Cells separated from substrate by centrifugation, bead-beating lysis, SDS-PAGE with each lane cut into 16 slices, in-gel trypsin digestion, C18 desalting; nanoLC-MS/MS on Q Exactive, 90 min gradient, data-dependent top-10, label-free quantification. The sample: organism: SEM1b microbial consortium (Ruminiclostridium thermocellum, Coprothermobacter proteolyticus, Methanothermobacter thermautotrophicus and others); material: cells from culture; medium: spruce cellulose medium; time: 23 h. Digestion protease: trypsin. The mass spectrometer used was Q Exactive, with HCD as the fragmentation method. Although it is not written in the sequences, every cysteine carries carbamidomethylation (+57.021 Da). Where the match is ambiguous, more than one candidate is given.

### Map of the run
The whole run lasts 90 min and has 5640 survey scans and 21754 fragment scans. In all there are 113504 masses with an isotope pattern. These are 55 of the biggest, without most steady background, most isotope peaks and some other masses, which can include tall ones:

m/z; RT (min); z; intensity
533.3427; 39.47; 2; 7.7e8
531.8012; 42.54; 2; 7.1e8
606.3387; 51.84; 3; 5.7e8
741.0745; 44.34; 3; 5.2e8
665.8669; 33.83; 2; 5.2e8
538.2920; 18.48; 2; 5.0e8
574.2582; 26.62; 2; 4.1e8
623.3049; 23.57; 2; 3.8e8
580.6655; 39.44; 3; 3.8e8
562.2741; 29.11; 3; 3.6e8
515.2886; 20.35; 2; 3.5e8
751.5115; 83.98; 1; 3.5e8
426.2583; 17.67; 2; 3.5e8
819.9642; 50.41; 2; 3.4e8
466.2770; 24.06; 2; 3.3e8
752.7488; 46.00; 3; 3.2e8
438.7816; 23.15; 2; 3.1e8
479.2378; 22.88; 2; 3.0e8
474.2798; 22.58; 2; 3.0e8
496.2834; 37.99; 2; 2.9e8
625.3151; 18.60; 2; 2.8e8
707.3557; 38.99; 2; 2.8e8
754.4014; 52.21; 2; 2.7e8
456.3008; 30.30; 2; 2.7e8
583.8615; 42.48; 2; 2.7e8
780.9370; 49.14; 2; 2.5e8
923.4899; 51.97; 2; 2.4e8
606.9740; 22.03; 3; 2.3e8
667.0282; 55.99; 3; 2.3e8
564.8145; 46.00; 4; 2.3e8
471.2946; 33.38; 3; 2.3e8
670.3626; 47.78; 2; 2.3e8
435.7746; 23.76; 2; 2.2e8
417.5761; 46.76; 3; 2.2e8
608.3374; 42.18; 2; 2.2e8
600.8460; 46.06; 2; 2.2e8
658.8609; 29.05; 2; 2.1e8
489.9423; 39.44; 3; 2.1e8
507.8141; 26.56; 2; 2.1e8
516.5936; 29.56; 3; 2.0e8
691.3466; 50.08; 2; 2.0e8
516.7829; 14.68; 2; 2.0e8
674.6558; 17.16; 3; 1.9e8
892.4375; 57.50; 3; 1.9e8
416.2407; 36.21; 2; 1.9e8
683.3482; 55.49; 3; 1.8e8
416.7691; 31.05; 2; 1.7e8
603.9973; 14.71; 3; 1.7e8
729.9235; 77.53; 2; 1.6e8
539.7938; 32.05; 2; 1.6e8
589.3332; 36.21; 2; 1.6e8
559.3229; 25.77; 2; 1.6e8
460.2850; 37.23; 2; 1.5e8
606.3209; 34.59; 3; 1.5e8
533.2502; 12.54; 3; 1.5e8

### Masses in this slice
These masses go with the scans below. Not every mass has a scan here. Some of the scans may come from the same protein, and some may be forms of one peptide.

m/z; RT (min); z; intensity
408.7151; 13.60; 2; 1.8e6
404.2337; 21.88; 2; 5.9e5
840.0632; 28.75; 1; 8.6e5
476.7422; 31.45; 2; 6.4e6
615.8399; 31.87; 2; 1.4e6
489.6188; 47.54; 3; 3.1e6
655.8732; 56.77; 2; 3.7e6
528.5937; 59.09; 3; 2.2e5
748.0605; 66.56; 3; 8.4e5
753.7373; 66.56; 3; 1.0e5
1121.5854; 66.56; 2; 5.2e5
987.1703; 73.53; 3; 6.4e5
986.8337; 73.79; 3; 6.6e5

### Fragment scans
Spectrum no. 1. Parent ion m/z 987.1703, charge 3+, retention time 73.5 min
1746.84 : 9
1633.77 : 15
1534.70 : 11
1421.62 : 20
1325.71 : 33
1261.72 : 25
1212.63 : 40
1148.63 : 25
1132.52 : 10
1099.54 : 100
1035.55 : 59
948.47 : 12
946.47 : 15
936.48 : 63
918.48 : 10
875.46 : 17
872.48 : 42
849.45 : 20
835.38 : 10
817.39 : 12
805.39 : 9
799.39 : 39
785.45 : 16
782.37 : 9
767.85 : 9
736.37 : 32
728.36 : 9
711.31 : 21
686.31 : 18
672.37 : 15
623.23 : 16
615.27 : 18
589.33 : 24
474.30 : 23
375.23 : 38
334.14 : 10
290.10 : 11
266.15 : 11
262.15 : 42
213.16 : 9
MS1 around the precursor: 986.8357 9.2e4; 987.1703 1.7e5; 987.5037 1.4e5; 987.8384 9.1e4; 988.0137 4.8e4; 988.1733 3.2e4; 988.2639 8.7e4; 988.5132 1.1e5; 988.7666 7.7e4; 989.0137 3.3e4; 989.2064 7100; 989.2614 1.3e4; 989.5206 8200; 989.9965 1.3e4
Peak assignments:
- 262.15: y2 +SR
- 375.23: y3 +L
- 474.30: y4 +V
- 589.33: y5 +D
- 736.37: y6 +M[Oxidation]
- 849.45: y7 +L
- 936.48: y8 +S
- 1099.54: y9 +Y
- 1212.63: y10 +L
- 1325.71: y11 +L
- 615.27: b6
- 686.31: b7 +A
- 799.39: b8 +I
- 946.47: b9 +F
- 1132.52: b11 +GE
- 1421.62: b14 +SSD
- 711.31: b14++
- 1534.70: b15 +L
- 767.85: b15++
- 1633.77: b16 +V
- 817.39: b16++
- 1746.84: b17 +L
- 672.37: y6-CH4SO
- 785.45: y7-CH4SO
- 872.48: y8-CH4SO
- 918.48: y8-H2O
- 1035.55: y9-CH4SO
- 1148.63: y10-CH4SO
- 1261.72: y11-CH4SO
- 782.37: b8-NH3
- 213.16: internal LV
- 290.10: internal SSD
- 334.14: internal FGE
First choice: AKNDADAIFGESSDLVLLYSLM[Oxidation]DVLSR selected as M+1 [0.99]

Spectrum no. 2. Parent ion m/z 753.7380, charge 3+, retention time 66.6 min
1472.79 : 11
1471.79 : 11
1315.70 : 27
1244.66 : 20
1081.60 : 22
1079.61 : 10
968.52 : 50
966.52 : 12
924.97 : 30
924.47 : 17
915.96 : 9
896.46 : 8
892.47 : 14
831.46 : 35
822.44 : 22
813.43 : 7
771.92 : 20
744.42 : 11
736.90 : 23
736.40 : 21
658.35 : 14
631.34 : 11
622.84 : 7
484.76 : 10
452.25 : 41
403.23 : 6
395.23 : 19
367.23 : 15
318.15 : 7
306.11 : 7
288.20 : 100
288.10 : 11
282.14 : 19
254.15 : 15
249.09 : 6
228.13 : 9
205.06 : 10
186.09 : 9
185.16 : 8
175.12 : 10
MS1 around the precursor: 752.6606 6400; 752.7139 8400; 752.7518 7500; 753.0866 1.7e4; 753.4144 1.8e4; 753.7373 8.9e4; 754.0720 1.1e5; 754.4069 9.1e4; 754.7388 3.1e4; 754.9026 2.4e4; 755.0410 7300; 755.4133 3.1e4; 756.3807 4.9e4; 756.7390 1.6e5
Peak assignments:
- 175.12: y1 +R
- 288.20: y2 +L
- 403.23: y3 +D
- 631.34: y5 +VE
- 744.42: y6 +L
- 831.46: y7 +S
- 968.52: y8 +H
- 484.76: y8++
- 1081.60: y9 +I
- 1244.66: y10 +Y
- 622.84: y10++
- 1315.70: y11 +A
- 658.35: y11++
- 1471.79: y13 +GV
- 736.40: y13++
- 771.92: y14++ +A
- 822.44: y15++ +T
- 924.47: y17++ +GM[Oxidation]
- 892.47: y17-CH4SO++
- 915.96: y17-NH3++
- 282.14: b3-NH3
- 395.23: b4-NH3
- 452.25: b5-NH3
- 205.06: internal GM[Oxidation]
- 228.13: internal AGV
- 249.09: internal M[Oxidation]T
- 288.10: internal GM[Oxidation]T-H2O
- 306.11: internal GM[Oxidation]T
- 318.15: internal LGM[Oxidation]
- 736.90: y13++ isotope
- 924.97: y17++ isotope
- 1472.79: y13 isotope
First choice: QAVLGM[Oxidation]TAGVAYIHSLVEDLR [0.90]

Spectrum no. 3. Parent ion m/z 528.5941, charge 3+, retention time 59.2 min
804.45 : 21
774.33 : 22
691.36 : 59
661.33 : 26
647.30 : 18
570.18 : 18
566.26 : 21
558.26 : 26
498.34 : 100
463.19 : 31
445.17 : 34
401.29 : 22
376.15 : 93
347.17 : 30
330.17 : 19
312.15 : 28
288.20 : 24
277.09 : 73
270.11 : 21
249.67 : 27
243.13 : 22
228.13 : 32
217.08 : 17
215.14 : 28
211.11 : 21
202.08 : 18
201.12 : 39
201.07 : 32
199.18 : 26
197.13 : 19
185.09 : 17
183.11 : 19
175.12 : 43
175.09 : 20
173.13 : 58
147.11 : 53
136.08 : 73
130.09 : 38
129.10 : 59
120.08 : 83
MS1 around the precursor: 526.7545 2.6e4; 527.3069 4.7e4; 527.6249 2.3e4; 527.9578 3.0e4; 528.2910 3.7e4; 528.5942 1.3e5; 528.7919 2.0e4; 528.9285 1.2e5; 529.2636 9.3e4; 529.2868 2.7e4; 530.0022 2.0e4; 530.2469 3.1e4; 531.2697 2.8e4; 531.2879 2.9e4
Peak assignments:
- 147.11: y1 +K
- 566.26: y4 +NSW[Dioxidation]
- 277.09: b2 +M[Oxidation]E
- 376.15: b3 +V
- 463.19: b4 +S
- 129.10: y1-H2O
- 130.09: y1-NH3
- 347.17: y2-H2O
- 661.33: y5-H2O
- 312.15: b3-CH4SO
- 445.17: b4-H2O
- 558.26: b5-H2O
- 774.33: b7-H2O
- 330.17: internal SIE
First choice: M[Oxidation]EVSIESLLNSW[Dioxidation]K [0.40]

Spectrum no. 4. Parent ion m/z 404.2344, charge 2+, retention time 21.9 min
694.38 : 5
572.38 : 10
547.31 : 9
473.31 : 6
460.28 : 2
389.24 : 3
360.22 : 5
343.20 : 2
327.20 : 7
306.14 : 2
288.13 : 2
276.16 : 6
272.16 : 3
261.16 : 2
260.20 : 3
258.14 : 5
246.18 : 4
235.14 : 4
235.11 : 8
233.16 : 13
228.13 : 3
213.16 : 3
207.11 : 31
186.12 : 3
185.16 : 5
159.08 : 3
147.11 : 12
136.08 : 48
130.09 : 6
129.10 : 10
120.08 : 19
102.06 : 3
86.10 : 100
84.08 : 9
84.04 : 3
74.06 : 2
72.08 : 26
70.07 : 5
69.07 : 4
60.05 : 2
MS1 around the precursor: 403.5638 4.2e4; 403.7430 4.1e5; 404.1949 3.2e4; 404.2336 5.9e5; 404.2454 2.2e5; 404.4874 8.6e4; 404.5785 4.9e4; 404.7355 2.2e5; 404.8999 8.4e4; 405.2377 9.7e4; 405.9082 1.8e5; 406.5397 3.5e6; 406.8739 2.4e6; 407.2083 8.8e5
Peak assignments:
- 147.11: y1 +K
- 276.16: y2 +Q[Deamidated]
- 389.24: y3 +I
- 460.28: y4 +A
- 547.31: y5 +S
- 694.38: y6 +F
- 261.16: b2 +IF
- 129.10: y1-H2O
- 130.09: y1-NH3
- 258.14: y2-H2O
- 233.16: a2
- 159.08: internal SA
- 207.11: internal FS-CO
- 235.11: internal FS
- 272.16: internal SAI
- 288.13: internal FSA-H2O
- 306.14: internal FSA
- 60.05: imm(S)
- 84.08: imm(K-NH3)
- 86.10: imm(L/I)
- 120.08: imm(F)
First choice: IFSAIQ[Deamidated]K [0.98]

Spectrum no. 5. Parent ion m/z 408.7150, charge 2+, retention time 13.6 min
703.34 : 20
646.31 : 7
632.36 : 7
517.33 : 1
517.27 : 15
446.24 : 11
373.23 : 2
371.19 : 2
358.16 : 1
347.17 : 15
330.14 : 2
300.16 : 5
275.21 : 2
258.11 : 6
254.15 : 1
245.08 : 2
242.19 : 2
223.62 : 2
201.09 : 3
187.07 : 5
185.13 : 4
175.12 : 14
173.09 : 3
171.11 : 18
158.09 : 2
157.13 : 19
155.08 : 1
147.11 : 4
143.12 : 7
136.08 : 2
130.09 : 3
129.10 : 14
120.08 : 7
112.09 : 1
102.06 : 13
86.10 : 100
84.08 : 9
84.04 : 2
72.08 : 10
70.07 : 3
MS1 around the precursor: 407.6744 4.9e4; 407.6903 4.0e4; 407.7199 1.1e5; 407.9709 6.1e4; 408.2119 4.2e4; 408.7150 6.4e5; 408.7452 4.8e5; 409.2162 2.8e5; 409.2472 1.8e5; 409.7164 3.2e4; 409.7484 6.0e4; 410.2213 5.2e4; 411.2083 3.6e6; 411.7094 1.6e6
Peak assignments:
- 175.12: y1 +R
- 347.17: y3 +GD
- 446.24: y4 +V
- 223.62: y4++
- 517.27: y5 +A
- 646.31: y6 +E
- 703.34: y7 +G
- 171.11: b2 +LG
- 300.16: b3 +E
- 371.19: b4 +A
- 158.09: y1-NH3
- 330.14: y3-NH3
- 143.12: a2
- 173.09: internal EA-CO
- 187.07: internal GE
- 201.09: internal EA
- 258.11: internal GEA
- 72.08: imm(V)
- 84.04: imm(E-H2O)
- 86.10: imm(L/I)
- 102.06: imm(E)
- 112.09: imm(R-NH3)
First choice: LGEAVGDR [0.99]

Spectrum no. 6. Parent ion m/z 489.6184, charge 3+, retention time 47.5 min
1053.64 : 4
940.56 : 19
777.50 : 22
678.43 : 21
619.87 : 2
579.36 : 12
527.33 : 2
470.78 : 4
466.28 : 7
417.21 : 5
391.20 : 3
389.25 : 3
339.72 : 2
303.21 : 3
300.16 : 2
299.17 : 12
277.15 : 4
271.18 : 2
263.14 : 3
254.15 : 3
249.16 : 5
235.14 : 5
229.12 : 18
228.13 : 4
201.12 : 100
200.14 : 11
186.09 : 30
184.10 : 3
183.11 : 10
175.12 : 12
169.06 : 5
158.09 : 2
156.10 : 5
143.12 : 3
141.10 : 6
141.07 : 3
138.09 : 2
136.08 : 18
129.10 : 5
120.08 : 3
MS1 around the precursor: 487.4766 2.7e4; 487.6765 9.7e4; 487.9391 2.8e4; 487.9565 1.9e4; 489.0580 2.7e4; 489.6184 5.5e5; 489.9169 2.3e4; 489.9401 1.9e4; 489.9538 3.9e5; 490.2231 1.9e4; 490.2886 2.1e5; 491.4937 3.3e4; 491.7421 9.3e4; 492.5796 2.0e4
Peak assignments:
- 175.12: y1 +R
- 303.21: y2 +K
- 466.28: y3 +Y
- 579.36: y4 +L
- 678.43: y5 +V
- 339.72: y5++
- 777.50: y6 +V
- 389.25: y6++
- 940.56: y7 +Y
- 470.78: y7++
- 1053.64: y8 +L
- 527.33: y8++
- 619.87: y10++ +AN
- 229.12: b2 +DL
- 300.16: b3 +A
- 158.09: y1-NH3
- 201.12: a2
- 186.09: internal AN
- 200.14: internal NL-CO
- 228.13: internal NL
- 235.14: internal YV-CO
- 249.16: internal LY-CO
- 263.14: internal YV
- 277.15: internal LY
- 299.17: internal LAN
- 391.20: internal NLY
- 136.08: imm(Y)
First choice: DLANLYVVLYKR [0.99]

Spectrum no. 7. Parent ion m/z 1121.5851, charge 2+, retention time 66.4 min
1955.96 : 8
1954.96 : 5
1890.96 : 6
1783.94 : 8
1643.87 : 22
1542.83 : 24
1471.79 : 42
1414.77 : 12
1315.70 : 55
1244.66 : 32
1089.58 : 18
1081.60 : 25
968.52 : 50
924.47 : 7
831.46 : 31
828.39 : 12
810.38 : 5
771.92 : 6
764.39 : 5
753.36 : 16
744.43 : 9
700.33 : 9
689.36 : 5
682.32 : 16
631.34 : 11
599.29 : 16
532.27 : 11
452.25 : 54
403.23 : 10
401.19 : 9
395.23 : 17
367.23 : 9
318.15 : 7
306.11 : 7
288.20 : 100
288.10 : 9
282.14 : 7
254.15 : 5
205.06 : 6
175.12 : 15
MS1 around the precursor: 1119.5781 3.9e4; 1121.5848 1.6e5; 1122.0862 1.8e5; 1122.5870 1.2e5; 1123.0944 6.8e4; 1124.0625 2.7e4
Compared with scan 2, the neutral mass is about 17.04 Da lighter. The peaks in common include scan 2's y7, y8, y9, y10, y11, y13, y14++ and y17++.
Peak assignments:
- 175.12: y1 +R
- 288.20: y2 +L
- 403.23: y3 +D
- 532.27: y4 +E
- 631.34: y5 +V
- 744.43: y6 +L
- 831.46: y7 +S
- 968.52: y8 +H
- 1081.60: y9 +I
- 1244.66: y10 +Y
- 1315.70: y11 +A
- 1414.77: y12 +V
- 1471.79: y13 +G
- 1542.83: y14 +A
- 771.92: y14++
- 1643.87: y15 +T
- 924.47: y17++ +GM[Oxidation]
- 282.14: b3 +[Gln->pyro-Glu]-QAV
- 395.23: b4 +L
- 452.25: b5 +G
- 599.29: b6 +M[Oxidation]
- 700.33: b7 +T
- 828.39: b9 +AG
- 1954.96: b19
- 1783.94: y17-CH4SO
- 682.32: b7-H2O
- 753.36: b8-H2O
- 764.39: b9-CH4SO
- 810.38: b9-H2O
- 1890.96: b19-CH4SO
- 254.15: a3
- 367.23: a4
- 1089.58: precursor-CH4SO++
- 205.06: internal GM[Oxidation]
- 288.10: internal GM[Oxidation]T-H2O
- 306.11: internal GM[Oxidation]T
- 318.15: internal LGM[Oxidation]
- 1955.96: b19 isotope
First choice: [Gln->pyro-Glu]-QAVLGM[Oxidation]TAGVAYIHSLVEDLR [0.99]

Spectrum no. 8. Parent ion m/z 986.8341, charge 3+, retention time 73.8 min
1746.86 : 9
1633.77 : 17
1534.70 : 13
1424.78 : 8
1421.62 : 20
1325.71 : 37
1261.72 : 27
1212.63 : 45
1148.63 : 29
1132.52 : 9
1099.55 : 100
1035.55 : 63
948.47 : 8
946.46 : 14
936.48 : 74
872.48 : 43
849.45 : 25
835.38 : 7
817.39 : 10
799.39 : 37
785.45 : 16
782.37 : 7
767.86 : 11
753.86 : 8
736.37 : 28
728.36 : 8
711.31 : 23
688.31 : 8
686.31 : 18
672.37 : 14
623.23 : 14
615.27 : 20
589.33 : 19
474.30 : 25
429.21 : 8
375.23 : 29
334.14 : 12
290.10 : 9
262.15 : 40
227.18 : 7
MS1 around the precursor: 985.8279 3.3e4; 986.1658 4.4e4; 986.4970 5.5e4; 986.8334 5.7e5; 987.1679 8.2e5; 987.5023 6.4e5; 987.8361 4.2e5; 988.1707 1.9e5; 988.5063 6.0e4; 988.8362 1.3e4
Peak assignments:
- 262.15: y2 +SR
- 375.23: y3 +L
- 474.30: y4 +V
- 589.33: y5 +D
- 736.37: y6 +M[Oxidation]
- 849.45: y7 +L
- 936.48: y8 +S
- 1099.55: y9 +Y
- 1212.63: y10 +L
- 1325.71: y11 +L
- 1424.78: y12 +V
- 429.21: b4
- 615.27: b6 +AD
- 686.31: b7 +A
- 799.39: b8 +I
- 946.46: b9 +F
- 1132.52: b11 +GE
- 1421.62: b14 +SSD
- 711.31: b14++
- 1534.70: b15 +L
- 767.86: b15++
- 1633.77: b16 +V
- 817.39: b16++
- 1746.86: b17 +L
- 672.37: y6-CH4SO
- 785.45: y7-CH4SO
- 872.48: y8-CH4SO
- 1035.55: y9-CH4SO
- 1148.63: y10-CH4SO
- 1261.72: y11-CH4SO
- 782.37: b8-NH3
- 227.18: internal LL
- 290.10: internal SSD
- 334.14: internal FGE
First choice: AKNDADAIFGESSDLVLLYSLM[Oxidation]DVLSR [0.99]

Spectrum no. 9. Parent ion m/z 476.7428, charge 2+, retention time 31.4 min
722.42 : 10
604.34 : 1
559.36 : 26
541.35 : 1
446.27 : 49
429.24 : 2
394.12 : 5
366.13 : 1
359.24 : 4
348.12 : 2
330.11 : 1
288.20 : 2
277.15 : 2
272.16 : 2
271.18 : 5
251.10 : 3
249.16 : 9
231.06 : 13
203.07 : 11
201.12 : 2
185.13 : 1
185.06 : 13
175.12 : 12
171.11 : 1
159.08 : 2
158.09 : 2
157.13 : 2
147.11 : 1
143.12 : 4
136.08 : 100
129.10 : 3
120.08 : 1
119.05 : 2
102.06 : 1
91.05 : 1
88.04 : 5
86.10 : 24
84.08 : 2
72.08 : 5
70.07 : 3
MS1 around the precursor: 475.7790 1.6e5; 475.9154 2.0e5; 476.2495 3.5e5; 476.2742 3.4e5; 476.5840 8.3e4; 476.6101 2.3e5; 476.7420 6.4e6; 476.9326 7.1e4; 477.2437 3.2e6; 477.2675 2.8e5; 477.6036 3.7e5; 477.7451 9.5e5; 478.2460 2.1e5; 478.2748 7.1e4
Peak assignments:
- 175.12: y1 +R
- 288.20: y2 +L
- 359.24: y3 +A
- 446.27: y4 +S
- 559.36: y5 +I
- 722.42: y6 +Y
- 231.06: b2 +DD
- 394.12: b3 +Y
- 158.09: y1-NH3
- 271.18: y2-NH3
- 429.24: y4-NH3
- 541.35: y5-H2O
- 88.04: a1
- 203.07: a2
- 366.13: a3
- 157.13: internal AL-CO
- 159.08: internal SA
- 185.13: internal AL
- 201.12: internal IS
- 249.16: internal YI-CO
- 272.16: internal ISA
- 277.15: internal YI
- 86.10: imm(L/I)
- 136.08: imm(Y)
First choice: DDYISALR [0.99]

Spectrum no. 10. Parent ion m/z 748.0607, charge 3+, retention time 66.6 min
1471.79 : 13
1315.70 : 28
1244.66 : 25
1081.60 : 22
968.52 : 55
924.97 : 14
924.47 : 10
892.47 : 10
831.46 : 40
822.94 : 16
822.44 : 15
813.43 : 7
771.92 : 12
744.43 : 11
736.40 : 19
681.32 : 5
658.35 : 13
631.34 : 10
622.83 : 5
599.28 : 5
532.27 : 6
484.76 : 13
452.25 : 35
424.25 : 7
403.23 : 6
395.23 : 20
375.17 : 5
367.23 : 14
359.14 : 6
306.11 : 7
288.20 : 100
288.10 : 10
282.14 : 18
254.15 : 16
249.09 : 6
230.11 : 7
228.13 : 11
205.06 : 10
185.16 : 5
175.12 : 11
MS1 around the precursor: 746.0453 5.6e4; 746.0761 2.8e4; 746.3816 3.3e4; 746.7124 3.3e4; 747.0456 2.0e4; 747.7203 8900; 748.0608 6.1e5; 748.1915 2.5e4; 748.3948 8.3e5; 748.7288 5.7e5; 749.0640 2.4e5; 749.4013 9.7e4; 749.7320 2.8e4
The same neutral mass as scan 7, in a different charge state and at about the same time. The peaks in common include that scan's y7, y8, y9, y10, y11, y13, y14++ and y17++.
Peak assignments:
- 175.12: y1 +R
- 288.20: y2 +L
- 403.23: y3 +D
- 532.27: y4 +E
- 631.34: y5 +V
- 744.43: y6 +L
- 831.46: y7 +S
- 968.52: y8 +H
- 484.76: y8++
- 1081.60: y9 +I
- 1244.66: y10 +Y
- 622.83: y10++
- 1315.70: y11 +A
- 658.35: y11++
- 1471.79: y13 +GV
- 736.40: y13++
- 771.92: y14++ +A
- 822.44: y15++ +T
- 924.47: y17++ +GM[Oxidation]
- 282.14: b3 +[Gln->pyro-Glu]-QAV
- 395.23: b4 +L
- 452.25: b5 +G
- 599.28: b6 +M[Oxidation]
- 892.47: y17-CH4SO++
- 254.15: a3
- 367.23: a4
- 424.25: a5
- 205.06: internal GM[Oxidation]
- 228.13: internal AGV
- 230.11: internal TAG
- 249.09: internal M[Oxidation]T
- 288.10: internal GM[Oxidation]T-H2O
- 306.11: internal GM[Oxidation]T
- 822.94: y15++ isotope
- 924.97: y17++ isotope
First choice: [Gln->pyro-Glu]-QAVLGM[Oxidation]TAGVAYIHSLVEDLR [0.99]

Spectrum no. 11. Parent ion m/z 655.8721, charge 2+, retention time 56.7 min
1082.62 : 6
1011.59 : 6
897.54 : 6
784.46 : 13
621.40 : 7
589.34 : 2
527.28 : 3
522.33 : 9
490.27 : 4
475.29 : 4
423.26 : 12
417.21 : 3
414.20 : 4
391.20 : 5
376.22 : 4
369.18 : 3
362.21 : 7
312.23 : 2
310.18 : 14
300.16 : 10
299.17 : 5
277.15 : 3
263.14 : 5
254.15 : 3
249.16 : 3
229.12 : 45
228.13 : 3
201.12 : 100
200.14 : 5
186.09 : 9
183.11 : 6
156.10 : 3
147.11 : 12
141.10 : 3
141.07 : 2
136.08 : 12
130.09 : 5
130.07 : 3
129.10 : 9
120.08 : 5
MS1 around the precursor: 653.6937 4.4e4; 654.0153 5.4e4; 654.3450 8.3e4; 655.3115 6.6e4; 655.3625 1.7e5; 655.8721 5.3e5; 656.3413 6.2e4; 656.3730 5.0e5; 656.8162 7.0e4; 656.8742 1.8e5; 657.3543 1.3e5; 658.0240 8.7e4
Relative to scan 6, this peptide measures about 156.10 Da lighter. Recurring here: that scan's b2 and b3. Shifted by that mass: that scan's y2 to 147.11 (y1 here), y3 to 310.18 (y2 here), y4 to 423.26 (y3 here), y5 to 522.33 (y4 here), y6 to 621.40 (y5 here).
Peak assignments:
- 147.11: y1 +K
- 310.18: y2 +Y
- 423.26: y3 +L
- 522.33: y4 +V
- 621.40: y5 +V
- 784.46: y6 +Y
- 897.54: y7 +L
- 1011.59: y8 +N
- 1082.62: y9 +A
- 229.12: b2 +DL
- 300.16: b3 +A
- 414.20: b4 +N
- 527.28: b5 +L
- 129.10: y1-H2O
- 130.09: y1-NH3
- 201.12: a2
- 186.09: internal AN
- 200.14: internal NL-CO
- 228.13: internal NL
- 249.16: internal LY-CO
- 263.14: internal YV
- 277.15: internal LY
- 299.17: internal LAN
- 312.23: internal VVL
- 362.21: internal YVV
- 376.22: internal LYV
- 391.20: internal NLY
- 475.29: internal LYVV
- 490.27: internal NLYV
- 136.08: imm(Y)
First choice: DLANLYVVLYK [0.99]

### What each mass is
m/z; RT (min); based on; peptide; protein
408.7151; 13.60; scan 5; LGEAVGDR; Uncharacterized protein (B5Y9S5)
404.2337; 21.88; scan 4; IFSAIQ[Deamidated]K; Uncharacterized protein (B5Y9S5)
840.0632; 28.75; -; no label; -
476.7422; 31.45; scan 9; DDYISALR; Uncharacterized protein (B5Y9S5)
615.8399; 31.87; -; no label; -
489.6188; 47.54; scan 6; DLANLYVVLYKR; Uncharacterized protein (B5Y9S5)
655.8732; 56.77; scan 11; DLANLYVVLYK; Uncharacterized protein (B5Y9S5)
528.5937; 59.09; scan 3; M[Oxidation]EVSIESLLNSW[Dioxidation]K (only a guess); Uncharacterized protein (B5Y9S5), if the peptide is right
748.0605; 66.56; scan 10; [Gln->pyro-Glu]-QAVLGM[Oxidation]TAGVAYIHSLVEDLR; Uncharacterized protein (B5Y9S5)
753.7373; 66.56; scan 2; QAVLGM[Oxidation]TAGVAYIHSLVEDLR; Uncharacterized protein (B5Y9S5)
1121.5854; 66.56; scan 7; [Gln->pyro-Glu]-QAVLGM[Oxidation]TAGVAYIHSLVEDLR; Uncharacterized protein (B5Y9S5)
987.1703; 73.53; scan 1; AKNDADAIFGESSDLVLLYSLM[Oxidation]DVLSR selected as M+1; Uncharacterized protein (B5Y9S5)
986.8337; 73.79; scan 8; AKNDADAIFGESSDLVLLYSLM[Oxidation]DVLSR; Uncharacterized protein (B5Y9S5)

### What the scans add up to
- Scans 1, 2, 4, 5, 6, 7, 8, 9, 10 and 11: 7 peptides of Uncharacterized protein (COPRO5265_1216, B5Y9S5, Coprothermobacter proteolyticus). These scans cover residues 28-43, 83-103, 107-133, 141-147 and 187-198 of its 438 residues. Scan 3 may belong here too.